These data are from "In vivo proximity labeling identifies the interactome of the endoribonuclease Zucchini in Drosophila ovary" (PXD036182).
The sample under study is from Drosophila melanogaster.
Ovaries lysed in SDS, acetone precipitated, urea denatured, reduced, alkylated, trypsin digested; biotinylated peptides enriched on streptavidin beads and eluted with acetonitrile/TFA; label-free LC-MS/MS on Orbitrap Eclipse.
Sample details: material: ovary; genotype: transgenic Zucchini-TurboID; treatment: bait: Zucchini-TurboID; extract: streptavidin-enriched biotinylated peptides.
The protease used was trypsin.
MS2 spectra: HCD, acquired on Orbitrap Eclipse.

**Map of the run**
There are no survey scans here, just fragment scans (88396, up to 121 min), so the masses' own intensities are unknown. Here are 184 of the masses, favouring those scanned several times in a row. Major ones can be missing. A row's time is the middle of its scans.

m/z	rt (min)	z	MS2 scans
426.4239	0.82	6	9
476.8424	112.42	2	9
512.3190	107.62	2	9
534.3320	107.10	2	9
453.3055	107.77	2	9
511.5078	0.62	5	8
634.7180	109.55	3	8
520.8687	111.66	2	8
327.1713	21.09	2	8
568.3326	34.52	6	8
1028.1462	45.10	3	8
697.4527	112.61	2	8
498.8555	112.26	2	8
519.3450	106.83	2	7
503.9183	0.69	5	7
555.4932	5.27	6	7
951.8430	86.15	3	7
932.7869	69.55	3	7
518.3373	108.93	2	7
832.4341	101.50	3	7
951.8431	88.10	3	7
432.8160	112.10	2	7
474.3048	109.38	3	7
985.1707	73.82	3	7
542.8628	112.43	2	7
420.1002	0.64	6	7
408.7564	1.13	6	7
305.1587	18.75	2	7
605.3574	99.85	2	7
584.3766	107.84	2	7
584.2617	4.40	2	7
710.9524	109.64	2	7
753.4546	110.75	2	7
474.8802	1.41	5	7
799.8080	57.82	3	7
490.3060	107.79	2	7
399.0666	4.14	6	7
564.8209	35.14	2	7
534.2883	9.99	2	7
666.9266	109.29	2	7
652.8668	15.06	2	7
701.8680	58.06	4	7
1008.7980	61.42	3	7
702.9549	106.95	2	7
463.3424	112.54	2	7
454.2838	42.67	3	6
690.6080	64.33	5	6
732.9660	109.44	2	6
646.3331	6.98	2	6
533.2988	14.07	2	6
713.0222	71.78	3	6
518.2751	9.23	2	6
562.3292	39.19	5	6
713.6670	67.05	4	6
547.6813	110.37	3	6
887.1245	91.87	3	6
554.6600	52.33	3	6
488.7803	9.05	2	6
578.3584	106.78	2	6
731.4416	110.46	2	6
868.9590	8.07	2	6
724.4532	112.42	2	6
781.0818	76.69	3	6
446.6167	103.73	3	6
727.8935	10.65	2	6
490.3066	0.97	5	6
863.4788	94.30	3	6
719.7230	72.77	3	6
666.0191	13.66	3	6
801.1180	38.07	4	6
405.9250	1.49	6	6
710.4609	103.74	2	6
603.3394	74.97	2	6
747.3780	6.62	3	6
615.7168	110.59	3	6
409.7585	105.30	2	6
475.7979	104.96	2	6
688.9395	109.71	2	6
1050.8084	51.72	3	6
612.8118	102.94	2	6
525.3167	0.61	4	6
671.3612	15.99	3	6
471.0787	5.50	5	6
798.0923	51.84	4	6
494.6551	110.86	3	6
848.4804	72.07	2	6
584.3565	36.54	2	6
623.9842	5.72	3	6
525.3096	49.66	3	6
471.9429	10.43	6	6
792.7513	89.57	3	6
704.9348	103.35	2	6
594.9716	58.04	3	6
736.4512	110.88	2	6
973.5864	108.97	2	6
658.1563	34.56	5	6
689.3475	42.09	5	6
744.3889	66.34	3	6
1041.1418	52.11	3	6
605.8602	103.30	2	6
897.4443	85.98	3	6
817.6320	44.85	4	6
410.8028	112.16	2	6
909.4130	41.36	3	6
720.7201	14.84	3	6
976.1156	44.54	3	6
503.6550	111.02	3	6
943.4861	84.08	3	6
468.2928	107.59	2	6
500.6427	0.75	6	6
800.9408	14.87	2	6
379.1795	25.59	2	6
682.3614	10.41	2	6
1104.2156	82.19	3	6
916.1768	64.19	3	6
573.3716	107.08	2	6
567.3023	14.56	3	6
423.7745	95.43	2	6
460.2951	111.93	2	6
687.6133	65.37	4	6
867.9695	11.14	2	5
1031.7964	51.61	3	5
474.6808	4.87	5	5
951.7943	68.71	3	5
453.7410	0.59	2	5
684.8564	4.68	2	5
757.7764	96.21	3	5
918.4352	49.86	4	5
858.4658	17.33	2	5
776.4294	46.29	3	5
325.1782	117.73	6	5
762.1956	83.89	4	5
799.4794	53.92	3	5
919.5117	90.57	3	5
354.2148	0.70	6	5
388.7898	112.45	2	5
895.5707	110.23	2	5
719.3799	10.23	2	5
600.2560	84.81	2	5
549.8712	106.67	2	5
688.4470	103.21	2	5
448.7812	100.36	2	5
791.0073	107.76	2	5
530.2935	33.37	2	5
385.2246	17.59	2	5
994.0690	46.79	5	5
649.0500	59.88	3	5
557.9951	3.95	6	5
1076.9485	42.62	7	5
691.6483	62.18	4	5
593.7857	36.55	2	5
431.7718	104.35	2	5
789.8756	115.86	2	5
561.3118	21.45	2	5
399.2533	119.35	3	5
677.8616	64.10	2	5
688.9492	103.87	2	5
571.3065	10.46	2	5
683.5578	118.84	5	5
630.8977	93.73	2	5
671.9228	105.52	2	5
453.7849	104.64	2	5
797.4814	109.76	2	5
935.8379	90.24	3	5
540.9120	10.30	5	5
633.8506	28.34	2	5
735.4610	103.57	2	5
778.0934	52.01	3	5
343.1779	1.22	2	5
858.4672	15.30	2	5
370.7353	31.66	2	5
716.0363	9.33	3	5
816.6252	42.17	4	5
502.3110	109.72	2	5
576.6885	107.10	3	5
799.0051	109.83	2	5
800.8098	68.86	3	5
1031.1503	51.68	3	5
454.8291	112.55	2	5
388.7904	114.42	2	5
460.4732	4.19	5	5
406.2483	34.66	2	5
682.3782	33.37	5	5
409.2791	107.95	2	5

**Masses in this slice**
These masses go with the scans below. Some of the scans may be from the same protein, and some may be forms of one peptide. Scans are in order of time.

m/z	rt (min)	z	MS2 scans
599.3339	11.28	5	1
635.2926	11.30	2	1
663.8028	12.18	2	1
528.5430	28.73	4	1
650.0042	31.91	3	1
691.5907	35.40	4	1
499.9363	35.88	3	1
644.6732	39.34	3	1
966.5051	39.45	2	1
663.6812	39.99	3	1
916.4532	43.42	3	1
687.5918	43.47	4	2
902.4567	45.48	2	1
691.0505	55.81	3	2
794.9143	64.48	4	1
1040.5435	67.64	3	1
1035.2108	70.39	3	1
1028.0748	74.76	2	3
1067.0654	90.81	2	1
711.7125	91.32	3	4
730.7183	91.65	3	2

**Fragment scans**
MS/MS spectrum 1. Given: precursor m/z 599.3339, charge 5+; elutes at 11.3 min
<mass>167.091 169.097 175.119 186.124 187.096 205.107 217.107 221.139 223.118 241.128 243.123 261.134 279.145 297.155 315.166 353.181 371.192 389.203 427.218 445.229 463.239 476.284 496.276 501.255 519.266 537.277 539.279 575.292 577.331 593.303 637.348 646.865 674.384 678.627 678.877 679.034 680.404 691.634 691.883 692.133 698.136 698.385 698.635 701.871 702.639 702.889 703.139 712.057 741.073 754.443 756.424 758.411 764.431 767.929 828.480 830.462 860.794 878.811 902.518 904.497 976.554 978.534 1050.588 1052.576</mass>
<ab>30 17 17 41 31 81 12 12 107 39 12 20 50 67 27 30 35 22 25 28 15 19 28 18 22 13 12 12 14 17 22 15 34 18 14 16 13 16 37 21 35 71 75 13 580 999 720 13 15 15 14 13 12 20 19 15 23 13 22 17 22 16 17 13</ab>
Peptide matches:
1) GKPLFIRHRTAAEIETERNVPTSTLR: strong, 90%
What each peak is:
| m/z | ion |
|---|---|
| 169.097 | b2-NH3 |
| 175.119 | y1 |
| 186.124 | b2 |
| 476.284 | y4 |
| 577.331 | y5 |
| 637.348 | y11^2 |
| 674.384 | y6 |
| 701.871 | y12^2 |
| 756.424 | y7-NH3 |
| 758.411 | y13^2 |

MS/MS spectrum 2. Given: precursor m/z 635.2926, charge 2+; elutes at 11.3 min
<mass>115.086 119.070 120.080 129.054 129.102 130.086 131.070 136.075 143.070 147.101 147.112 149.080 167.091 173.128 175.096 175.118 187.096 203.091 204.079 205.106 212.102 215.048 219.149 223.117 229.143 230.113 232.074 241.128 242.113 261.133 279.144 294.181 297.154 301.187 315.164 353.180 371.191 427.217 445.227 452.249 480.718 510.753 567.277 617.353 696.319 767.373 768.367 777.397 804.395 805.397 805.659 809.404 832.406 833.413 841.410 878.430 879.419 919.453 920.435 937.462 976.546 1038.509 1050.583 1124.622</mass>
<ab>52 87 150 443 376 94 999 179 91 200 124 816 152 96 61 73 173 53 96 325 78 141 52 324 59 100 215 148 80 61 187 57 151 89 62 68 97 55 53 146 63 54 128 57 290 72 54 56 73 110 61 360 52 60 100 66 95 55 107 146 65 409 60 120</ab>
Peptide matches:
1) AC(+57.02)TQIEDGTFK: very strong, 99%
What each peak is:
| m/z | ion |
|---|---|
| 120.080 | imm(F) |
| 129.102 | y1-H2O |
| 130.086 | y1-NH3 |
| 147.112 | y1 |
| 204.079 | a2 |
| 232.074 | b2 |
| 294.181 | y2 |
| 353.180 | internal-QIE-H2O |
| 371.191 | internal-QIE |
| 452.249 | y4 |
| 510.753 | y9-H2O^2 |
| 567.277 | y5 |
| 696.319 | y6 |
| 809.404 | y7 |
| 919.453 | y8-H2O |
| 920.435 | y8-NH3 |
| 937.462 | y8 |
| 1038.509 | y9 |

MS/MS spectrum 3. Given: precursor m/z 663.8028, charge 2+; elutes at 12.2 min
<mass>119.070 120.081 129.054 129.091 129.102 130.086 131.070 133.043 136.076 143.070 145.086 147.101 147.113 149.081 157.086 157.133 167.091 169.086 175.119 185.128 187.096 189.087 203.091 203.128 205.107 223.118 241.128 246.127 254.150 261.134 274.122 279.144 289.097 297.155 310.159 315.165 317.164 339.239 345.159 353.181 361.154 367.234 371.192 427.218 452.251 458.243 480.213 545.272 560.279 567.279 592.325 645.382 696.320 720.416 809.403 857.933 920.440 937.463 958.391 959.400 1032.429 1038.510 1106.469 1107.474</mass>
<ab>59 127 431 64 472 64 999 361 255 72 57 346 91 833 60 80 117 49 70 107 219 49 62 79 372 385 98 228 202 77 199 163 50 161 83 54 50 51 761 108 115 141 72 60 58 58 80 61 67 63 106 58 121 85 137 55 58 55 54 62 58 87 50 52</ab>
Relative to scan 2, the neutral mass is about 57.02 Da heavier. Shared peaks include that scan's y1, y4, y5, y6, y7, y8 and y9. Shifted by that mass: scan 2's b2 to 289.097 (b3 here).
Peptide matches:
1) GAC(+57.02)TQIEDGTFK: strong, 90%
What each peak is:
| m/z | ion |
|---|---|
| 120.081 | imm(F) |
| 129.102 | y1-H2O |
| 130.086 | y1-NH3 |
| 133.043 | imm(C(cam)) |
| 147.113 | y1 |
| 289.097 | b3 |
| 452.251 | y4 |
| 567.279 | y5 |
| 696.320 | y6 |
| 809.403 | y7 |
| 920.440 | y8-NH3 |
| 937.463 | y8 |
| 1038.510 | y9 |

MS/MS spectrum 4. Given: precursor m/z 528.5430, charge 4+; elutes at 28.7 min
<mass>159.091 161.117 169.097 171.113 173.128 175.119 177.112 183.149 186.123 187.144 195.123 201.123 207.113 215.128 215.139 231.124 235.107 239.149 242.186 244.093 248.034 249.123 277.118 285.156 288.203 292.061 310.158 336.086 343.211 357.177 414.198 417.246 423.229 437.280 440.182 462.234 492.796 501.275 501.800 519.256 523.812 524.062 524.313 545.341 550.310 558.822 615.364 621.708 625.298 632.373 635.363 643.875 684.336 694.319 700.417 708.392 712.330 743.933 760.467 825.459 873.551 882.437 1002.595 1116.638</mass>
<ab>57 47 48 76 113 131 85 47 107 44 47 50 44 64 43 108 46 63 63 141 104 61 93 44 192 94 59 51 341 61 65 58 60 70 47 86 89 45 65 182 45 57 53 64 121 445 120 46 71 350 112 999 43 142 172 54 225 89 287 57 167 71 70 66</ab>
Peptide matches:
1) GKFEYSLGLNELKSKELR: very strong, 99%
What each peak is:
| m/z | ion |
|---|---|
| 169.097 | b2-NH3 |
| 171.113 | internal-LG |
| 173.128 | internal-SL-CO |
| 175.119 | y1 |
| 186.123 | b2 |
| 201.123 | internal-SL |
| 242.186 | internal-LK |
| 244.093 | internal-NE |
| 249.123 | internal-FE-CO |
| 277.118 | internal-FE |
| 285.156 | internal-GLN |
| 288.203 | y2 |
| 357.177 | internal-LNE |
| 414.198 | internal-GLNE |
| 417.246 | y3 |
| 437.280 | y7^2 |
| 440.182 | internal-FEY |
| 462.234 | b4 |
| 492.796 | y8-H2O^2 |
| 501.800 | y8^2 |
| 545.341 | y4 |
| 550.310 | y9-NH3^2 |
| 558.822 | y9^2 |
| 615.364 | y10^2 |
| 625.298 | b5 |
| 632.373 | y5 |
| 635.363 | y11-NH3^2 |
| 643.875 | y11^2 |
| 684.336 | a6 |
| 694.319 | b6-H2O |
| 700.417 | y12^2 |
| 712.330 | b6 |
| 743.933 | y13^2 |
| 760.467 | y6 |
| 825.459 | y14^2 |
| 873.551 | y7 |
| 882.437 | b8 |
| 1002.595 | y8 |
| 1116.638 | y9 |

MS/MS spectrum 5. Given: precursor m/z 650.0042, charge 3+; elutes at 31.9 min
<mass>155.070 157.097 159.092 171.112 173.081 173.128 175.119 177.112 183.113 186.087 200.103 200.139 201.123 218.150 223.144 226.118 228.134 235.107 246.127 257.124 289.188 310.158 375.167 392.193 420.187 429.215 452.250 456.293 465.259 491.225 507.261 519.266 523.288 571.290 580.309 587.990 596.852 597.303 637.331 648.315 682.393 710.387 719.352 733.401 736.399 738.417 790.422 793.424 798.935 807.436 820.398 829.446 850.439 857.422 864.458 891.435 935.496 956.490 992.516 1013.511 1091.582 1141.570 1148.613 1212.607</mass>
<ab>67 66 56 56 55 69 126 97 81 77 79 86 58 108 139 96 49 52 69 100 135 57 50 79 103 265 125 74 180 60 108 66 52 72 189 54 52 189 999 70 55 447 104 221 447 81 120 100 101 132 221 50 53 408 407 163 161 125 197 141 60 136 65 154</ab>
Peptide matches:
1) KAFSYLM(+15.99)VGAGAVGGAYAAK: very strong, 99%
What each peak is:
| m/z | ion |
|---|---|
| 157.097 | internal-VG |
| 171.112 | internal-AV |
| 183.113 | b2-NH3 |
| 186.087 | internal-GAG |
| 200.103 | internal-AGA |
| 200.139 | b2 |
| 201.123 | y2-NH3 |
| 218.150 | y2 |
| 228.134 | internal-VGA |
| 235.107 | internal-FS |
| 257.124 | internal-GAGA |
| 289.188 | y3 |
| 375.167 | internal-M(+15.99)VGA |
| 429.215 | b7^2 |
| 452.250 | y4 |
| 507.261 | b9^2 |
| 523.288 | y5 |
| 571.290 | b11^2 |
| 580.309 | y6 |
| 597.303 | b5 |
| 637.331 | y7 |
| 682.393 | a6 |
| 710.387 | b6 |
| 736.399 | y8 |
| 793.424 | b7-CH4SO |
| 807.436 | y9 |
| 857.422 | b7 |
| 864.458 | y10 |
| 935.496 | y11 |
| 956.490 | b8 |
| 992.516 | y12 |
| 1013.511 | b9 |
| 1091.582 | y13 |
| 1141.570 | b11 |
| 1148.613 | b12-CH4SO |
| 1212.607 | b12 |

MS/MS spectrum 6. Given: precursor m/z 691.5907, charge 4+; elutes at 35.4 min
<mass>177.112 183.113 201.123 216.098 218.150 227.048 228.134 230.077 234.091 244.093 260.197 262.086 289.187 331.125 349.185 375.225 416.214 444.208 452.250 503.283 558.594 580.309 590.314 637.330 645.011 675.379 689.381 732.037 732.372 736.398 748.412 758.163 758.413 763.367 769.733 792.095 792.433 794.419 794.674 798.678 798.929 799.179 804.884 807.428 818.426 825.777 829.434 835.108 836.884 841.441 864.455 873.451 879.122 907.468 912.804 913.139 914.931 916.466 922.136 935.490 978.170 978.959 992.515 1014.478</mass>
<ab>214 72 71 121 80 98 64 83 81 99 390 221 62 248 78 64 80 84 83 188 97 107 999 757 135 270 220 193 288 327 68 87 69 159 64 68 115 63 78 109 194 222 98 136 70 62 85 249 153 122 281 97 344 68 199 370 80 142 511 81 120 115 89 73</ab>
Relative to scan 5, this peptide measures about 815.34 Da heavier. Shared peaks include scan 5's y4, y6, y7, y8, y9, y10, y11 and y12. Shifted by that mass, divided by the ion's charge: that scan's b7^2 to 836.884 (b14^2 here), b9^2 to 914.931 (b16^2 here), b11^2 to 978.959 (b18^2 here).
Peptide matches:
1) NDTAEERKAFSYLM(+15.99)VGAGAVGGAYAAK: very strong, 99%
What each peak is:
| m/z | ion |
|---|---|
| 201.123 | y2-NH3 |
| 218.150 | y2 |
| 228.134 | internal-VGA |
| 230.077 | b2 |
| 289.187 | y3 |
| 331.125 | b3 |
| 452.250 | y4 |
| 580.309 | y6 |
| 637.330 | y7 |
| 736.398 | y8 |
| 763.367 | b13^2 |
| 807.428 | y9 |
| 836.884 | b14^2 |
| 864.455 | y10 |
| 914.931 | b16^2 |
| 935.490 | y11 |
| 978.959 | b18^2 |
| 992.515 | y12 |
| 1014.478 | b19^2 |

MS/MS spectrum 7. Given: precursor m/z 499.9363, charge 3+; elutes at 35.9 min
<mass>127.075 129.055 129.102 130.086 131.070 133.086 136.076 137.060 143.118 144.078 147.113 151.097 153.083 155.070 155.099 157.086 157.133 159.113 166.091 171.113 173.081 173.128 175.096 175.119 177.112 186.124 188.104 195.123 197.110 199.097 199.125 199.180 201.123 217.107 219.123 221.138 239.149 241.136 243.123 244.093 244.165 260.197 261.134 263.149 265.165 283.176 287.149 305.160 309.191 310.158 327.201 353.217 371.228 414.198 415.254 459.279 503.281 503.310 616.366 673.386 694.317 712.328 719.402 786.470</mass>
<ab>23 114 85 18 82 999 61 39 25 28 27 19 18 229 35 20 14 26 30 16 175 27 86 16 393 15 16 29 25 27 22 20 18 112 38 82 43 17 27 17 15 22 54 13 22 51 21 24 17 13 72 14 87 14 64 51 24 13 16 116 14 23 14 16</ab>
Against scan 4, the neutral mass is about 613.36 Da lighter. The peaks in common include scan 4's b2 and b6. Shifted by that mass, divided by the ion's charge: that scan's y6 to 147.113 (y1 here), y7 to 260.197 (y2 here), y8^2 to 195.123 (y3^2 here), y9 to 503.281 (y4 here).
Peptide matches:
1) GKFEYSLGLNELK: strong, 90%
What each peak is:
| m/z | ion |
|---|---|
| 129.102 | y1-H2O |
| 130.086 | y1-NH3 |
| 136.076 | imm(Y) |
| 147.113 | y1 |
| 186.124 | b2 |
| 195.123 | y3^2 |
| 260.197 | y2 |
| 371.228 | y3-H2O |
| 503.281 | y4 |
| 616.366 | y5 |
| 673.386 | y6 |
| 694.317 | b6-H2O |
| 712.328 | b6 |
| 786.470 | y7 |

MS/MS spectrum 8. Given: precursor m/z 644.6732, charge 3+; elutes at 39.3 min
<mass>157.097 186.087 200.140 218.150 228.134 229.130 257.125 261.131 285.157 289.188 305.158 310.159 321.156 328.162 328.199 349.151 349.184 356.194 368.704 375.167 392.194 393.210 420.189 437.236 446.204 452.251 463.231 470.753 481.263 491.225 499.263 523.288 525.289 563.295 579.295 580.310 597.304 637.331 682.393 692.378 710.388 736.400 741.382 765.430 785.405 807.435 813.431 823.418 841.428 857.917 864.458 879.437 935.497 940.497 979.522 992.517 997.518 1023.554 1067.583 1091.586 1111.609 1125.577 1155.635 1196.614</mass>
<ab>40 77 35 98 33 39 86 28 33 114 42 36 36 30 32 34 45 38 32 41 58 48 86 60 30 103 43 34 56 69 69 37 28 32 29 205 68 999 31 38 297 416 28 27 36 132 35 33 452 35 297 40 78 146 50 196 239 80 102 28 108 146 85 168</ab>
Against scan 5, the neutral mass is about 15.99 Da lighter. The peaks in common include that scan's y6, y7, y8, y9, y10, y11, y12 and y13. Shifted by that mass, divided by the ion's charge: scan 5's b7 to 841.428, b8 to 940.497, b9 to 997.518, b9^2 to 499.263, b11 to 1125.577.
Peptide matches:
1) KAFSYLMVGAGAVGGAYAAK: very strong, 99%
What each peak is:
| m/z | ion |
|---|---|
| 157.097 | internal-VG |
| 186.087 | internal-GAG |
| 200.140 | b2 |
| 218.150 | y2 |
| 228.134 | internal-VGA |
| 257.125 | internal-GAGA |
| 285.157 | internal-VGAG |
| 289.188 | y3 |
| 349.151 | internal-GGAY |
| 368.704 | y8^2 |
| 452.251 | y4 |
| 470.753 | b8^2 |
| 499.263 | b9^2 |
| 523.288 | y5 |
| 563.295 | b11^2 |
| 579.295 | b5-H2O |
| 580.310 | y6 |
| 597.304 | b5 |
| 637.331 | y7 |
| 682.393 | a6 |
| 692.378 | b6-H2O |
| 710.388 | b6 |
| 736.400 | y8 |
| 741.382 | y16-NH3^2 |
| 807.435 | y9 |
| 813.431 | a7 |
| 823.418 | b7-H2O |
| 841.428 | b7 |
| 864.458 | y10 |
| 935.497 | y11 |
| 940.497 | b8 |
| 992.517 | y12 |
| 997.518 | b9 |
| 1091.586 | y13 |
| 1125.577 | b11 |
| 1196.614 | b12 |

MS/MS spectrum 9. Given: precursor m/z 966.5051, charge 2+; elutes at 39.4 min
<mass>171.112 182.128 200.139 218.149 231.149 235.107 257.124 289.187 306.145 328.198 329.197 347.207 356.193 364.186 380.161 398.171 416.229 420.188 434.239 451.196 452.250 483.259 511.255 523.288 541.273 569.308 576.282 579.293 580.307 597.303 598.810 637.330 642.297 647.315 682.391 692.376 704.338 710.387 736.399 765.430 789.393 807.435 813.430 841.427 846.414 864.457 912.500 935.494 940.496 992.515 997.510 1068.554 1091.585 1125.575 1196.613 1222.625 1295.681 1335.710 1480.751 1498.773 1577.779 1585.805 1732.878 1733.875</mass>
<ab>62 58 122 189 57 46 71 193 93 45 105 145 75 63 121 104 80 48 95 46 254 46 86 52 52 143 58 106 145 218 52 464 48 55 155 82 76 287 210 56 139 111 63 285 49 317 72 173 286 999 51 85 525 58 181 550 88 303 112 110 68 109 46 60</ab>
The same neutral mass as scan 8, in a different charge state and at about the same time. The peaks in common include scan 8's y6, y7, y8, y9, y10, y11, y12 and y13.
Peptide matches:
1) KAFSYLMVGAGAVGGAYAAK: very strong, 99%
What each peak is:
| m/z | ion |
|---|---|
| 171.112 | internal-AV |
| 182.128 | b2-H2O |
| 200.139 | b2 |
| 218.149 | y2 |
| 235.107 | internal-FS |
| 257.124 | internal-GAGA |
| 289.187 | y3 |
| 306.145 | internal-AFS |
| 329.197 | b3-H2O |
| 347.207 | b3 |
| 364.186 | internal-SYL |
| 380.161 | internal-FSY-H2O |
| 398.171 | internal-FSY |
| 416.229 | b4-H2O |
| 434.239 | b4 |
| 452.250 | y4 |
| 511.255 | internal-FSYL |
| 523.288 | y5 |
| 569.308 | a5 |
| 579.293 | b5-H2O |
| 580.307 | y6 |
| 597.303 | b5 |
| 598.810 | b12^2 |
| 637.330 | y7 |
| 682.391 | a6 |
| 692.376 | b6-H2O |
| 710.387 | b6 |
| 736.399 | y8 |
| 807.435 | y9 |
| 813.430 | a7 |
| 841.427 | b7 |
| 864.457 | y10 |
| 912.500 | a8 |
| 935.494 | y11 |
| 940.496 | b8 |
| 992.515 | y12 |
| 997.510 | b9 |
| 1068.554 | b10 |
| 1091.585 | y13 |
| 1125.575 | b11 |
| 1196.613 | b12 |
| 1222.625 | y14 |
| 1295.681 | b13 |
| 1335.710 | y15 |
| 1480.751 | b16 |
| 1498.773 | y16 |
| 1585.805 | y17 |
| 1732.878 | y18 |
| 1733.875 | y18 M+1 |

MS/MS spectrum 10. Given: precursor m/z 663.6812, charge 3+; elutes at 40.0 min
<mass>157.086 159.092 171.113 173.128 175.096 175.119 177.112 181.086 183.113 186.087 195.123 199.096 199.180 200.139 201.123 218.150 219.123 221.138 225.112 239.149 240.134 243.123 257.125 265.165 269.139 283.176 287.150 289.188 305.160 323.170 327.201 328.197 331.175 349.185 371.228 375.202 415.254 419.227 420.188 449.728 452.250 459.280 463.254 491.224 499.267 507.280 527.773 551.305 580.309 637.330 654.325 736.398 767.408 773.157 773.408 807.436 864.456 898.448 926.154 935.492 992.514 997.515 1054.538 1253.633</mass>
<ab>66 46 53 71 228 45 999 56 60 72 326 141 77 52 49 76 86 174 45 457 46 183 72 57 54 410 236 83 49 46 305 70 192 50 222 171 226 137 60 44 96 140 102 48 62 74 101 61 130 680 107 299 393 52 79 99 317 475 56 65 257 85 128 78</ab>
Peptide matches:
1) (+57.02)-KAFSYLMVGAGAVGGAYAAK: weak, 40%
2) K(+57.02)AFSYLMVGAGAVGGAYAAK: very weak, 25%
The site of the modification is ambiguous.
What each peak is for the leading candidate:
| m/z | ion |
|---|---|
| 171.113 | internal-AV |
| 186.087 | internal-GAG |
| 200.139 | y2-H2O |
| 201.123 | y2-NH3 |
| 218.150 | y2 |
| 239.149 | b2-H2O |
| 240.134 | b2-NH3 |
| 257.125 | internal-GAGA |
| 289.188 | y3 |
| 375.202 | b6-H2O^2 |
| 449.728 | b7^2 |
| 452.250 | y4 |
| 499.267 | b8^2 |
| 527.773 | b9^2 |
| 580.309 | y6 |
| 637.330 | y7 |
| 654.325 | b5 |
| 736.398 | y8 |
| 767.408 | b6 |
| 807.436 | y9 |
| 864.456 | y10 |
| 898.448 | b7 |
| 935.492 | y11 |
| 992.514 | y12 |
| 997.515 | b8 |
| 1054.538 | b9 |
| 1253.633 | b12 |

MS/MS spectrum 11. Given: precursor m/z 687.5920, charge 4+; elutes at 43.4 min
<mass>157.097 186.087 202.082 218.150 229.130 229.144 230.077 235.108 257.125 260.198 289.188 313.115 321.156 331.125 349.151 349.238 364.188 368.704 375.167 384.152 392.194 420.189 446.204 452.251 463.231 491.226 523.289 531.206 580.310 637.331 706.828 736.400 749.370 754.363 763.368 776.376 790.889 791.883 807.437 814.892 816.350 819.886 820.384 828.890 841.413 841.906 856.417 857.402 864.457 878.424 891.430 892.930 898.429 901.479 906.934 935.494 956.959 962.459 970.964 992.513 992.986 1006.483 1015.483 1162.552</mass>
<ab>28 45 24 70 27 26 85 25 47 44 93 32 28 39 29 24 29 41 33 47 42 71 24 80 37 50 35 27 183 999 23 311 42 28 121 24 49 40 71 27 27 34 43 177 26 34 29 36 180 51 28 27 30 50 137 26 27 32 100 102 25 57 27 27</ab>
Compared with scan 6, this peptide measures about 15.99 Da lighter. Recurring here: scan 6's y4, y6, y7, y8, y9, y10, y11 and y12. Moved by the same mass, divided by the ion's charge: scan 6's b14^2 to 828.890, b16^2 to 906.934, b18^2 to 970.964, b19^2 to 1006.483.
Peptide matches:
1) NDTAEERKAFSYLMVGAGAVGGAYAAK: very strong, 99%
What each peak is:
| m/z | ion |
|---|---|
| 157.097 | internal-VG |
| 186.087 | internal-GAG |
| 202.082 | a2 |
| 218.150 | y2 |
| 230.077 | b2 |
| 235.108 | internal-FS |
| 257.125 | internal-GAGA |
| 289.188 | y3 |
| 313.115 | b3-H2O |
| 331.125 | b3 |
| 349.151 | internal-GGAY |
| 364.188 | internal-SYL |
| 368.704 | y8^2 |
| 384.152 | b4-H2O |
| 452.251 | y4 |
| 523.289 | y5 |
| 531.206 | b5 |
| 580.310 | y6 |
| 637.331 | y7 |
| 706.828 | b12^2 |
| 736.400 | y8 |
| 754.363 | b13-H2O^2 |
| 763.368 | b13^2 |
| 807.437 | y9 |
| 816.350 | b7 |
| 819.886 | b14-H2O^2 |
| 820.384 | b14-H2O^2 M+1 |
| 828.890 | b14^2 |
| 864.457 | y10 |
| 878.424 | b15^2 |
| 898.429 | b16-NH3^2 |
| 906.934 | b16^2 |
| 935.494 | y11 |
| 962.459 | b18-NH3^2 |
| 970.964 | b18^2 |
| 992.513 | y12 |
| 1006.483 | b19^2 |
| 1015.483 | b9 |
| 1162.552 | b10 |

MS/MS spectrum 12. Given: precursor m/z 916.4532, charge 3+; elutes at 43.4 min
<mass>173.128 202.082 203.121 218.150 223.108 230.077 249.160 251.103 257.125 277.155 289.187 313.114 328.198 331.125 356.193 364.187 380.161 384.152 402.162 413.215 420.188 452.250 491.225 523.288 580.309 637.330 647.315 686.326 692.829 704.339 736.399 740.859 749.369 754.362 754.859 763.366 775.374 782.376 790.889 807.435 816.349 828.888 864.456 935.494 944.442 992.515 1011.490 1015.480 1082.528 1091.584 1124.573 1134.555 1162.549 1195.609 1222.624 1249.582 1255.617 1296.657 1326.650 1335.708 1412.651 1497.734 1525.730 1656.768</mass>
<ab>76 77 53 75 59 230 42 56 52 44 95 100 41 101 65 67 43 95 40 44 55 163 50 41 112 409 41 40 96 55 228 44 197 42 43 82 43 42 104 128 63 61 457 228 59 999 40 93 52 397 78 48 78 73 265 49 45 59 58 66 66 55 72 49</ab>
Same neutral mass as scan 11, at another charge and at about the same time. The peaks in common include that scan's y5, y6, y7, y8, y9, y10, y11 and y12.
Peptide matches:
1) NDTAEERKAFSYLMVGAGAVGGAYAAK: very strong, 99%
What each peak is:
| m/z | ion |
|---|---|
| 202.082 | a2 |
| 218.150 | y2 |
| 223.108 | internal-SY-CO |
| 230.077 | b2 |
| 249.160 | internal-YL-CO |
| 251.103 | internal-SY |
| 257.125 | internal-GAGA |
| 277.155 | internal-YL |
| 289.187 | y3 |
| 313.114 | b3-H2O |
| 331.125 | b3 |
| 364.187 | internal-SYL |
| 384.152 | b4-H2O |
| 402.162 | b4 |
| 452.250 | y4 |
| 523.288 | y5 |
| 580.309 | y6 |
| 637.330 | y7 |
| 736.399 | y8 |
| 754.362 | b13-H2O^2 |
| 754.859 | b13-NH3^2 |
| 763.366 | b13^2 |
| 807.435 | y9 |
| 816.349 | b7 |
| 828.888 | b14^2 |
| 864.456 | y10 |
| 935.494 | y11 |
| 944.442 | b8 |
| 992.515 | y12 |
| 1015.480 | b9 |
| 1091.584 | y13 |
| 1134.555 | a10 |
| 1162.549 | b10 |
| 1222.624 | y14 |
| 1249.582 | b11 |
| 1335.708 | y15 |
| 1412.651 | b12 |
| 1497.734 | a13 |
| 1525.730 | b13 |
| 1656.768 | b14 |

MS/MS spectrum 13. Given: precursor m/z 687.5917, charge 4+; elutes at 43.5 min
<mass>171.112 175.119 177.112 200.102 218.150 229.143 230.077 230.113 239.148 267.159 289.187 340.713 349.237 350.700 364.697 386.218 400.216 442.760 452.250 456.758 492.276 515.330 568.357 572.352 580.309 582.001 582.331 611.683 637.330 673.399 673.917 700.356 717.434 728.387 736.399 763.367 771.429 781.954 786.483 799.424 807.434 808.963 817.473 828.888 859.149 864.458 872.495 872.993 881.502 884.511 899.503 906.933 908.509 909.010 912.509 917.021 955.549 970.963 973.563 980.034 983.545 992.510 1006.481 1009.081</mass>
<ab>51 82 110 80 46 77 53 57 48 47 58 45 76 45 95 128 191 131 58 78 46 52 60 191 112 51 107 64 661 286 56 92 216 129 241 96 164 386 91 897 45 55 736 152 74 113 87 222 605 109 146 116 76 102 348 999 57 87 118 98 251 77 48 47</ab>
The same neutral mass as scan 12, in a different charge state and at about the same time. Shared peaks include scan 12's y3, y4, y6, y7, y8, y9, y10 and y12.
Peptide matches:
1) NDTAEERKAFSYLMVGAGAVGGAYAAK: very strong, 99%
What each peak is:
| m/z | ion |
|---|---|
| 218.150 | y2 |
| 230.077 | b2 |
| 289.187 | y3 |
| 452.250 | y4 |
| 580.309 | y6 |
| 637.330 | y7 |
| 736.399 | y8 |
| 763.367 | b13^2 |
| 807.434 | y9 |
| 828.888 | b14^2 |
| 864.458 | y10 |
| 906.933 | b16^2 |
| 970.963 | b18^2 |
| 992.510 | y12 |
| 1006.481 | b19^2 |

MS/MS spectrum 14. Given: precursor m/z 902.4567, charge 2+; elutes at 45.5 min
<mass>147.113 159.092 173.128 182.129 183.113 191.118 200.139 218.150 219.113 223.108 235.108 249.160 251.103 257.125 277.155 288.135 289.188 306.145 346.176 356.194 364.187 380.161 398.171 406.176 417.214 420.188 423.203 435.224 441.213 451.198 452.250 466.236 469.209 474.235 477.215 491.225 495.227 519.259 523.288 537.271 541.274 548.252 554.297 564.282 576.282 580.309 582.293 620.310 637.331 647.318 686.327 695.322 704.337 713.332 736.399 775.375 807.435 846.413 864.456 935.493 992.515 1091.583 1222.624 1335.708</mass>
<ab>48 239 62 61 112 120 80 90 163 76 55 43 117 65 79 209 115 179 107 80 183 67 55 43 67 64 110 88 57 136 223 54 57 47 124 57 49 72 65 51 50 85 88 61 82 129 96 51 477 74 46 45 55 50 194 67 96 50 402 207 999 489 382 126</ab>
Against scan 9, this peptide measures about 128.10 Da lighter. Recurring here: scan 9's y8, y9, y10, y11, y12, y13, y14 and y15. Moved by the same mass: that scan's b3 to 219.113 (b2 here), b4 to 306.145 (b3 here), b5 to 469.209 (b4 here), b6 to 582.293 (b5 here), b7 to 713.332 (b6 here).
Peptide matches:
1) AFSYLMVGAGAVGGAYAAK: very strong, 99%
What each peak is:
| m/z | ion |
|---|---|
| 147.113 | y1 |
| 191.118 | a2 |
| 200.139 | y2-H2O |
| 218.150 | y2 |
| 219.113 | b2 |
| 223.108 | internal-SY-CO |
| 235.108 | internal-FS |
| 249.160 | internal-YL-CO |
| 251.103 | internal-SY |
| 257.125 | internal-GAGA |
| 277.155 | internal-YL |
| 288.135 | b3-H2O |
| 289.188 | y3 |
| 306.145 | b3 |
| 346.176 | internal-SYL-H2O |
| 364.187 | internal-SYL |
| 380.161 | internal-FSY-H2O |
| 398.171 | internal-FSY |
| 435.224 | y4-NH3 |
| 441.213 | a4 |
| 451.198 | b4-H2O |
| 452.250 | y4 |
| 469.209 | b4 |
| 495.227 | internal-SYLM |
| 523.288 | y5 |
| 554.297 | a5 |
| 564.282 | b5-H2O |
| 580.309 | y6 |
| 582.293 | b5 |
| 620.310 | y7-NH3 |
| 637.331 | y7 |
| 695.322 | b6-H2O |
| 713.332 | b6 |
| 736.399 | y8 |
| 807.435 | y9 |
| 864.456 | y10 |
| 935.493 | y11 |
| 992.515 | y12 |
| 1091.583 | y13 |
| 1222.624 | y14 |
| 1335.708 | y15 |

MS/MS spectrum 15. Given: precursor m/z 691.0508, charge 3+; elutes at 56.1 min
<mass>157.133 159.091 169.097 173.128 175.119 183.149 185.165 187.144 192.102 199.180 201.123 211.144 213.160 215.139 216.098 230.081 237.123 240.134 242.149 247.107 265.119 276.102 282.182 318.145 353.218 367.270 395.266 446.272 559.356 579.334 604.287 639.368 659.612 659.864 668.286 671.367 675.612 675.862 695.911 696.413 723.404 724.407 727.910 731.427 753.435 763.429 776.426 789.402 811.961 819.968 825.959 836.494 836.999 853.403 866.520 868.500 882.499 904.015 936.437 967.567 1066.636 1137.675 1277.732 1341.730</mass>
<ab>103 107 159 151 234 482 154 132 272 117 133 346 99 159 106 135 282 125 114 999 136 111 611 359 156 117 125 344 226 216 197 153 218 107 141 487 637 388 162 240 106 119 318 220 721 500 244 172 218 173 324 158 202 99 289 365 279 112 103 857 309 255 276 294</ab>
Peptide matches:
1) YTAPLAIGM(+15.99)AVTLGHLGTIR: very strong, 99%
What each peak is:
| m/z | ion |
|---|---|
| 169.097 | internal-AP |
| 173.128 | internal-VT-CO |
| 175.119 | y1 |
| 183.149 | internal-PL-CO |
| 187.144 | internal-TL-CO |
| 201.123 | internal-VT |
| 211.144 | internal-PL |
| 215.139 | internal-TL |
| 237.123 | a2 |
| 242.149 | internal-AIG |
| 247.107 | b2-H2O |
| 265.119 | b2 |
| 276.102 | internal-GM(+15.99)A |
| 282.182 | internal-APL |
| 318.145 | b3-H2O |
| 353.218 | internal-APLA |
| 395.266 | internal-PLAI |
| 446.272 | y4 |
| 559.356 | y5 |
| 579.334 | y17^3 |
| 639.368 | y13-CH4SO^2 |
| 671.367 | y13^2 |
| 695.911 | y14-CH4SO^2 |
| 696.413 | y6 |
| 727.910 | y14^2 |
| 731.427 | y15-CH4SO^2 |
| 753.435 | y7 |
| 763.429 | y15^2 |
| 819.968 | y16^2 |
| 836.494 | y17-CH4SO^2 |
| 836.999 | y17-CH4SO^2 M+1 |
| 866.520 | y8 |
| 868.500 | y17^2 |
| 904.015 | y18^2 |
| 967.567 | y9 |
| 1066.636 | y10 |
| 1137.675 | y11 |
| 1277.732 | y13-CH4SO |
| 1341.730 | y13 |

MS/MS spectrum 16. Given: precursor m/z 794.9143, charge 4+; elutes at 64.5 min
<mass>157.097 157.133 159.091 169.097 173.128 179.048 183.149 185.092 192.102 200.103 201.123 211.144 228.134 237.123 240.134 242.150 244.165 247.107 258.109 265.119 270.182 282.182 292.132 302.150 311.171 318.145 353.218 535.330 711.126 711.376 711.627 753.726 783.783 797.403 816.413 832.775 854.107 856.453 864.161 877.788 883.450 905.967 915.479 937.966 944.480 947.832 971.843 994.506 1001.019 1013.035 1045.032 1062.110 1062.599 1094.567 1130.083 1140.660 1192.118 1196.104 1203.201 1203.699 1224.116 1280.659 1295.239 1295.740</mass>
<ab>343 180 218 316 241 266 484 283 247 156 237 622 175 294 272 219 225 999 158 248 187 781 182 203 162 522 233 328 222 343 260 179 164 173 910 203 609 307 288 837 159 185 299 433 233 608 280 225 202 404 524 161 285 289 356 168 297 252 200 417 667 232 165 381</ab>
Peptide matches:
1) YTAPLAIGMAVTLGH(+57.02)LGTIRYTGASM(+15.99)NPAR: very weak, 30%
What each peak is:
| m/z | ion |
|---|---|
| 169.097 | internal-AP |
| 173.128 | internal-VT-CO |
| 183.149 | internal-PL-CO |
| 201.123 | internal-VT |
| 211.144 | internal-PL |
| 237.123 | a2 |
| 242.150 | internal-AIG |
| 247.107 | b2-H2O |
| 265.119 | b2 |
| 282.182 | internal-APL |
| 302.150 | internal-IGM |
| 318.145 | b3-H2O |
| 353.218 | internal-APLA |
| 711.126 | y27^4 |
| 711.376 | y27^4 M+1 |
| 711.627 | y27^4 M+2 |
| 753.726 | y21^3 |
| 797.403 | y22^3 |
| 816.413 | y23^3 |
| 854.107 | y24^3 |
| 877.788 | y25^3 |
| 905.967 | y17-CH4SO^2 |
| 915.479 | y26^3 |
| 937.966 | y17^2 |
| 947.832 | y27^3 |
| 994.506 | y18^2 |
| 1013.035 | y19-CH4SO^2 |
| 1045.032 | y19^2 |
| 1094.567 | y20^2 |
| 1130.083 | y21^2 |
| 1192.118 | y23-CH4SO^2 |
| 1224.116 | y23^2 |
| 1280.659 | y24^2 |

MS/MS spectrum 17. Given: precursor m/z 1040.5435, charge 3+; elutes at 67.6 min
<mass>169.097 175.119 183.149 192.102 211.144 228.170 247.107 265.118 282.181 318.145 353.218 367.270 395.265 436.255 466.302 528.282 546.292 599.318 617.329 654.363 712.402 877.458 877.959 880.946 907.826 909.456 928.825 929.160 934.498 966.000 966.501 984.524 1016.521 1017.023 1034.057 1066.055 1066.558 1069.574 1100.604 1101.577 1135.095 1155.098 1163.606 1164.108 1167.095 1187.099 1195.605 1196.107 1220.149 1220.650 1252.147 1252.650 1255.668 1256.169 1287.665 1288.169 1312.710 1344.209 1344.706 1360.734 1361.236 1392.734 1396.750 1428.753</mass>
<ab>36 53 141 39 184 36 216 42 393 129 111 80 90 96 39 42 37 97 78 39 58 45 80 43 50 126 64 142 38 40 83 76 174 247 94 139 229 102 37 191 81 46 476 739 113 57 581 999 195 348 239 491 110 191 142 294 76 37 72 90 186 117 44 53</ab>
Against scan 15, the neutral mass is about 1048.48 Da heavier. Recurring here: scan 15's b2 and y1. Moved by the same mass, divided by the ion's charge: that scan's y13^2 to 1195.605 (y23^2 here), y14^2 to 1252.147 (y24^2 here), y15^2 to 1287.665 (y25^2 here), y16^2 to 1344.209 (y26^2 here), y17^2 to 1392.734 (y27^2 here).
Peptide matches:
1) YTAPLAIGMAVTLGHLGTIRYTGASM(+15.99)NPAR: very strong, 99%
What each peak is:
| m/z | ion |
|---|---|
| 175.119 | y1 |
| 247.107 | b2-H2O |
| 265.118 | b2 |
| 282.181 | internal-APL |
| 318.145 | b3-H2O |
| 353.218 | internal-APLA |
| 395.265 | internal-PLAI |
| 528.282 | b5-H2O |
| 546.292 | b5 |
| 599.318 | b6-H2O |
| 617.329 | b6 |
| 712.402 | b7-H2O |
| 877.458 | y17-CH4SO^2 |
| 877.959 | y17-CH4SO^2 M+1 |
| 880.946 | y16^2 |
| 909.456 | y17^2 |
| 928.825 | y27^3 |
| 929.160 | y27^3 M+1 |
| 966.000 | y18^2 |
| 966.501 | y18^2 M+1 |
| 984.524 | y19-CH4SO^2 |
| 1016.521 | y19^2 |
| 1017.023 | y19^2 M+1 |
| 1034.057 | y20-CH4SO^2 |
| 1066.055 | y20^2 |
| 1066.558 | y20^2 M+1 |
| 1069.574 | y21-CH4SO^2 |
| 1100.604 | b21^2 |
| 1101.577 | y21^2 |
| 1135.095 | y22-CH4SO^2 |
| 1163.606 | y23-CH4SO^2 |
| 1164.108 | y23-CH4SO^2 M+1 |
| 1167.095 | y22^2 |
| 1187.099 | y23-NH3^2 |
| 1195.605 | y23^2 |
| 1196.107 | y23^2 M+1 |
| 1220.149 | y24-CH4SO^2 |
| 1220.650 | y24-CH4SO^2 M+1 |
| 1252.147 | y24^2 |
| 1252.650 | y24^2 M+1 |
| 1255.668 | y25-CH4SO^2 |
| 1256.169 | y25-CH4SO^2 M+1 |
| 1287.665 | y25^2 |
| 1288.169 | y25^2 M+1 |
| 1344.209 | y26^2 |
| 1344.706 | y26^2 M+1 |
| 1360.734 | y27-CH4SO^2 |
| 1361.236 | y27-CH4SO^2 M+1 |
| 1392.734 | y27^2 |

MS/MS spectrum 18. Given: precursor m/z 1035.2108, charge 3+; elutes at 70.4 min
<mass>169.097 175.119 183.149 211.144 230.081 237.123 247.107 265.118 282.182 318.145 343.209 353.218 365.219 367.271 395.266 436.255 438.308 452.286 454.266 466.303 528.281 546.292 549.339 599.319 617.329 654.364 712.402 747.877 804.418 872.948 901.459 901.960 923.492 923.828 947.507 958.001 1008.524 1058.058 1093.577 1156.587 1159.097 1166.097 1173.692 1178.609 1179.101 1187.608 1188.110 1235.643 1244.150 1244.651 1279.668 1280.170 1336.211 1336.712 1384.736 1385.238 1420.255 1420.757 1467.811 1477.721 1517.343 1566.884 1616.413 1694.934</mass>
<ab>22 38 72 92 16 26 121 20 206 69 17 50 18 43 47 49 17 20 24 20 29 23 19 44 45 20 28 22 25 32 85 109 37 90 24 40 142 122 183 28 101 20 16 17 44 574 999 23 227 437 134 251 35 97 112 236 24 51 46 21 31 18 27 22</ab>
Compared with scan 17, the neutral mass is about 16.00 Da lighter. Shared peaks include scan 17's b2, b5, b6 and y1. Moved by the same mass, divided by the ion's charge: scan 17's y16^2 to 872.948, y17^2 to 901.459, y18^2 to 958.001, y19^2 to 1008.524, y20^2 to 1058.058.
Peptide matches:
1) YTAPLAIGMAVTLGHLGTIRYTGASMNPAR: very strong, 99%
What each peak is:
| m/z | ion |
|---|---|
| 169.097 | internal-AP |
| 175.119 | y1 |
| 183.149 | internal-PL-CO |
| 211.144 | internal-PL |
| 237.123 | a2 |
| 247.107 | b2-H2O |
| 265.118 | b2 |
| 282.182 | internal-APL |
| 318.145 | b3-H2O |
| 343.209 | y3 |
| 353.218 | internal-APLA |
| 395.266 | internal-PLAI |
| 452.286 | internal-PLAIG |
| 528.281 | b5-H2O |
| 546.292 | b5 |
| 599.319 | b6-H2O |
| 617.329 | b6 |
| 712.402 | b7-H2O |
| 747.877 | y14^2 |
| 804.418 | y15^2 |
| 872.948 | y16^2 |
| 901.459 | y17^2 |
| 901.960 | y17^2 M+1 |
| 923.492 | y27^3 |
| 923.828 | y27^3 M+1 |
| 958.001 | y18^2 |
| 1008.524 | y19^2 |
| 1058.058 | y20^2 |
| 1093.577 | y21^2 |
| 1159.097 | y22^2 |
| 1178.609 | y23-H2O^2 |
| 1179.101 | y23-NH3^2 |
| 1187.608 | y23^2 |
| 1188.110 | y23^2 M+1 |
| 1235.643 | y24-NH3^2 |
| 1244.150 | y24^2 |
| 1244.651 | y24^2 M+1 |
| 1279.668 | y25^2 |
| 1280.170 | y25^2 M+1 |
| 1336.211 | y26^2 |
| 1336.712 | y26^2 M+1 |
| 1384.736 | y27^2 |
| 1385.238 | y27^2 M+1 |
| 1420.255 | y28^2 |
| 1420.757 | y28^2 M+1 |
| 1477.721 | y14-NH3 |

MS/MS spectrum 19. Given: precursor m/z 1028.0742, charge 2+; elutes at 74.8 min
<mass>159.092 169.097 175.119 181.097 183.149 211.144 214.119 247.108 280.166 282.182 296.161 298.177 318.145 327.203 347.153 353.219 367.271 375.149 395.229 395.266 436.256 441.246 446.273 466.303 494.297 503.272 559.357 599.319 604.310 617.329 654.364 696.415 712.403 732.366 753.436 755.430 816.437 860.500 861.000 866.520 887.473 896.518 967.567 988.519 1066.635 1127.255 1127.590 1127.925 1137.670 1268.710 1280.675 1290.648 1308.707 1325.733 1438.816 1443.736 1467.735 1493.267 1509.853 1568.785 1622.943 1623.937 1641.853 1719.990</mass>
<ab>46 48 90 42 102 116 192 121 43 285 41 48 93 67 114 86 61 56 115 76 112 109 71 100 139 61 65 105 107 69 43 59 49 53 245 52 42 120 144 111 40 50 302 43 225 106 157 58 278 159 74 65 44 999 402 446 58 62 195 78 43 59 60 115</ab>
Against scan 15, this peptide measures about 16.00 Da lighter. The peaks in common include scan 15's y4, y5, y6, y7, y8, y9, y10 and y11. Moved by the same mass, divided by the ion's charge: scan 15's y13 to 1325.733, y15^2 to 755.430, y17^2 to 860.500.
Peptide matches:
1) YTAPLAIGMAVTLGHLGTIR: very strong, 99%
What each peak is:
| m/z | ion |
|---|---|
| 169.097 | internal-AP |
| 175.119 | y1 |
| 183.149 | internal-PL-CO |
| 211.144 | internal-PL |
| 247.108 | b2-H2O |
| 282.182 | internal-APL |
| 318.145 | b3-H2O |
| 353.219 | internal-APLA |
| 395.266 | internal-PLAI |
| 446.273 | y4 |
| 559.357 | y5 |
| 599.319 | b6-H2O |
| 617.329 | b6 |
| 654.364 | y13-H2O^2 |
| 696.415 | y6 |
| 712.403 | b7-H2O |
| 753.436 | y7 |
| 755.430 | y15^2 |
| 860.500 | y17^2 |
| 861.000 | y17^2 M+1 |
| 866.520 | y8 |
| 967.567 | y9 |
| 1066.635 | y10 |
| 1137.670 | y11 |
| 1268.710 | y12 |
| 1308.707 | y13-NH3 |
| 1325.733 | y13 |
| 1438.816 | y14 |
| 1509.853 | y15 |
| 1622.943 | y16 |
| 1623.937 | y16 M+1 |
| 1719.990 | y17 |

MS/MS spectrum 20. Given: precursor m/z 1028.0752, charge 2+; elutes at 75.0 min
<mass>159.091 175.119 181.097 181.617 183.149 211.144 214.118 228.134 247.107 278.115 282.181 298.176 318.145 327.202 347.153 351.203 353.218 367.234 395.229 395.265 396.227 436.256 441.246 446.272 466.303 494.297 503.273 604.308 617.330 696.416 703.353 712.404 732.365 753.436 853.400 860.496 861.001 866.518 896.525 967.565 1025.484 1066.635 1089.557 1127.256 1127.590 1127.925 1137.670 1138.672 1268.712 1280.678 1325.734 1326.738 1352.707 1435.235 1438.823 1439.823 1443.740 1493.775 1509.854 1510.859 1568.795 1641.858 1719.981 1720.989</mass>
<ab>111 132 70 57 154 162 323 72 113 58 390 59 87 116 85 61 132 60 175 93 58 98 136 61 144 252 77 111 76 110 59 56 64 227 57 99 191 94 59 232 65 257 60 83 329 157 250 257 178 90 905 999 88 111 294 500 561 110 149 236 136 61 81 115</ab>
The same precursor as scan 19 and at about the same time. The peaks in common include that scan's y10, y11, y12, y13, y14, y15, y17 and y17^2.
Peptide matches:
1) YTAPLAIGMAVTLGHLGTIR: very strong, 99%
What each peak is:
| m/z | ion |
|---|---|
| 175.119 | y1 |
| 247.107 | b2-H2O |
| 282.181 | internal-APL |
| 318.145 | b3-H2O |
| 353.218 | internal-APLA |
| 395.265 | internal-PLAI |
| 446.272 | y4 |
| 617.330 | b6 |
| 696.416 | y6 |
| 712.404 | b7-H2O |
| 753.436 | y7 |
| 860.496 | y17^2 |
| 861.001 | y17^2 M+1 |
| 866.518 | y8 |
| 967.565 | y9 |
| 1066.635 | y10 |
| 1137.670 | y11 |
| 1138.672 | y11 M+1 |
| 1268.712 | y12 |
| 1325.734 | y13 |
| 1326.738 | y13 M+1 |
| 1438.823 | y14 |
| 1439.823 | y14 M+1 |
| 1509.854 | y15 |
| 1510.859 | y15 M+1 |
| 1719.981 | y17 |
| 1720.989 | y17 M+1 |

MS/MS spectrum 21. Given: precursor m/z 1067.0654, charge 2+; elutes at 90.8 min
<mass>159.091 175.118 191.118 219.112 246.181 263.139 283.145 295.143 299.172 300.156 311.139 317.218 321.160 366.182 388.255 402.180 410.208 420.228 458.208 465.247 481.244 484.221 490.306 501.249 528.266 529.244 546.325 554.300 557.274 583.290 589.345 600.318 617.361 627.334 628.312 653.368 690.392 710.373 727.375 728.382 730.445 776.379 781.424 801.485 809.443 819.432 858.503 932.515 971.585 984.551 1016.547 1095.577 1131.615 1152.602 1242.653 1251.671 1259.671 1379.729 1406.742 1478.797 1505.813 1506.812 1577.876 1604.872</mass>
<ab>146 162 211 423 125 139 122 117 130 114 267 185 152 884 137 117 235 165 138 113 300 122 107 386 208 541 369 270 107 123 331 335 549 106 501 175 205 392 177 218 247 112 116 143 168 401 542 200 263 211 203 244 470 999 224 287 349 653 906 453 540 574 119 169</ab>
Peptide matches:
1) AFFYVVFQC(+57.02)LGAIAGTAAVK: very strong, 99%
What each peak is:
| m/z | ion |
|---|---|
| 191.118 | a2 |
| 219.112 | b2 |
| 246.181 | y2 |
| 263.139 | internal-YV |
| 283.145 | internal-FY-CO |
| 295.143 | internal-FF |
| 311.139 | internal-FY |
| 317.218 | y3 |
| 366.182 | b3 |
| 388.255 | y4 |
| 402.180 | internal-QC(+57.02)L |
| 410.208 | internal-FYV |
| 458.208 | internal-FFY |
| 501.249 | a4 |
| 529.244 | b4 |
| 546.325 | y6 |
| 557.274 | internal-FFYV |
| 600.318 | a5 |
| 617.361 | y7 |
| 628.312 | b5 |
| 727.375 | b6 |
| 730.445 | y8 |
| 801.485 | y9 |
| 858.503 | y10 |
| 971.585 | y11 |
| 1131.615 | y12 |
| 1242.653 | y13-NH3 |
| 1259.671 | y13 |
| 1406.742 | y14 |
| 1505.813 | y15 |
| 1506.812 | y15 M+1 |
| 1604.872 | y16 |
Probably mixed in: EVVEAVTVLETPPM(+15.99)IVVGAVGYIETPFGLR (3+, m/z 1067.91): y1 175.118, b5 528.266, y5 589.345, b6 627.334, y6 690.392, b7 728.382, y7 819.432, y8 932.515, y9 1095.577, y10 1152.602, y11 1251.671, y13 1379.729, y14 1478.797, y15 1577.876

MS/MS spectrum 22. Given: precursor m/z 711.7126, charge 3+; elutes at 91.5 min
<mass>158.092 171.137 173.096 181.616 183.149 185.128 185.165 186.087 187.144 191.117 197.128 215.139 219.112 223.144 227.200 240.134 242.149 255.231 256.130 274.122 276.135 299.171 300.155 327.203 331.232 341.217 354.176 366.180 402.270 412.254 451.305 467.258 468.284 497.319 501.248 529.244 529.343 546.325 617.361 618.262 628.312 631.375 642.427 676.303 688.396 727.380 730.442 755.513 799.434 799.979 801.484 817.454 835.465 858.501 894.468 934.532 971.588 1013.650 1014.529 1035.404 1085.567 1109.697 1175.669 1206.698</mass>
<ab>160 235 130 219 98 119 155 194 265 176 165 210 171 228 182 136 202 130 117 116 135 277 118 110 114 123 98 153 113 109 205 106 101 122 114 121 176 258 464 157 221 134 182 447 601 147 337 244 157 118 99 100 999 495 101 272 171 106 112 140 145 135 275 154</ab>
The same neutral mass as scan 21, at another charge. Shared peaks include that scan's b5, b6, y6, y7, y8, y9, y10 and y11.
Peptide matches:
1) AFFYVVFQC(+57.02)LGAIAGTAAVK: very strong, 99%
What each peak is:
| m/z | ion |
|---|---|
| 191.117 | a2 |
| 219.112 | b2 |
| 242.149 | internal-LGA |
| 366.180 | b3 |
| 501.248 | a4 |
| 529.244 | b4 |
| 546.325 | y6 |
| 617.361 | y7 |
| 628.312 | b5 |
| 727.380 | b6 |
| 730.442 | y8 |
| 801.484 | y9 |
| 858.501 | y10 |
| 971.588 | y11 |

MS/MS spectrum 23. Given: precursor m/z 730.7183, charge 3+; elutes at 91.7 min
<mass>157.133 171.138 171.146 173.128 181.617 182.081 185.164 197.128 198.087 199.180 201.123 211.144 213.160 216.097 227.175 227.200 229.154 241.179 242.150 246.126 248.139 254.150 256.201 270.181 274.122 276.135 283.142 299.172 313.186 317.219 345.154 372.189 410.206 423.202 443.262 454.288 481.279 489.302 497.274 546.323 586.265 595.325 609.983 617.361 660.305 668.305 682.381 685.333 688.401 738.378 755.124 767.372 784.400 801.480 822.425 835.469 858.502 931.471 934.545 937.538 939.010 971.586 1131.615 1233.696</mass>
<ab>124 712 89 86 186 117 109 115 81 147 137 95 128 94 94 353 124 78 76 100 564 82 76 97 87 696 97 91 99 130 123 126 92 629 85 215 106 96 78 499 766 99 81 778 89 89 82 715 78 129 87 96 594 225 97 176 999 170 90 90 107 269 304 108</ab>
Relative to scan 21, this peptide measures about 57.02 Da heavier. Shared peaks include scan 21's y3, y6, y7, y9, y10, y11 and y12. Shifted by that mass: that scan's b2 to 276.135, b3 to 423.202, b4 to 586.265, b5 to 685.333, b6 to 784.400.
Peptide matches:
1) (+57.02)-AFFYVVFQC(+57.02)LGAIAGTAAVK: moderate, 75%
What each peak is:
| m/z | ion |
|---|---|
| 229.154 | y2-NH3 |
| 242.150 | internal-LGA |
| 246.126 | internal-C(+57.02)L-CO |
| 248.139 | a2 |
| 274.122 | internal-C(+57.02)L |
| 276.135 | b2 |
| 313.186 | internal-GAIA |
| 317.219 | y3 |
| 410.206 | internal-FYV |
| 423.202 | b3 |
| 489.302 | y5 |
| 546.323 | y6 |
| 586.265 | b4 |
| 617.361 | y7 |
| 685.333 | b5 |
| 784.400 | b6 |
| 801.480 | y9 |
| 858.502 | y10 |
| 931.471 | b7 |
| 971.586 | y11 |
| 1131.615 | y12 |

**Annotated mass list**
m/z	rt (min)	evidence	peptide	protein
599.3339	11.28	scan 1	GKPLFIRHRTAAEIETERNVPTSTLR	RFeSP
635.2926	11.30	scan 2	AC(+57.02)TQIEDGTFK	Prip
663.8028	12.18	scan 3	GAC(+57.02)TQIEDGTFK	Prip
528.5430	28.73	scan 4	GKFEYSLGLNELKSKELR	Prip
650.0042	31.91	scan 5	KAFSYLM(+15.99)VGAGAVGGAYAAK	RFeSP
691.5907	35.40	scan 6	NDTAEERKAFSYLM(+15.99)VGAGAVGGAYAAK	RFeSP
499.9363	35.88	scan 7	GKFEYSLGLNELK	Prip
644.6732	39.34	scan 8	KAFSYLMVGAGAVGGAYAAK	RFeSP
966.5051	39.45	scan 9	KAFSYLMVGAGAVGGAYAAK	RFeSP
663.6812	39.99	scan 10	(+57.02)-KAFSYLMVGAGAVGGAYAAK (only a guess)	RFeSP, if the peptide is right
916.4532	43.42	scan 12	NDTAEERKAFSYLMVGAGAVGGAYAAK	RFeSP
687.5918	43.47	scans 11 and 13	NDTAEERKAFSYLMVGAGAVGGAYAAK	RFeSP
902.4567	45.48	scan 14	AFSYLMVGAGAVGGAYAAK	RFeSP
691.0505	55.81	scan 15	YTAPLAIGM(+15.99)AVTLGHLGTIR	Prip
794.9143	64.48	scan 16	YTAPLAIGMAVTLGH(+57.02)LGTIRYTGASM(+15.99)NPAR (only a guess)	Prip, if the peptide is right
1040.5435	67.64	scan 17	YTAPLAIGMAVTLGHLGTIRYTGASM(+15.99)NPAR	Prip
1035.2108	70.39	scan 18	YTAPLAIGMAVTLGHLGTIRYTGASMNPAR	Prip
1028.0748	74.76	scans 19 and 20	YTAPLAIGMAVTLGHLGTIR	Prip
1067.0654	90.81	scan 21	AFFYVVFQC(+57.02)LGAIAGTAAVK	Prip
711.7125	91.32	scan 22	AFFYVVFQC(+57.02)LGAIAGTAAVK	Prip
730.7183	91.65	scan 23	(+57.02)-AFFYVVFQC(+57.02)LGAIAGTAAVK (uncertain)	Prip, if the peptide is right

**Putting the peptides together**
- Scans 1, 5, 6, 8, 9, 11, 12, 13 and 14: 4 peptides of Cytochrome b-c1 complex subunit Rieske, mitochondrial (RFeSP, Q9VQ29). These scans cover residues 60-86 and 127-152 of its 230 residues. Scan 10 may belong here too.
- Scans 2, 3, 4, 7, 15, 17, 18, 19, 20, 21 and 22: 7 peptides of MIP17260p (Prip, D3DMU9). These scans cover residues 2-19, 40-51, 93-112 and 165-194 of its 270 residues. Scans 16 and 23 may belong here too.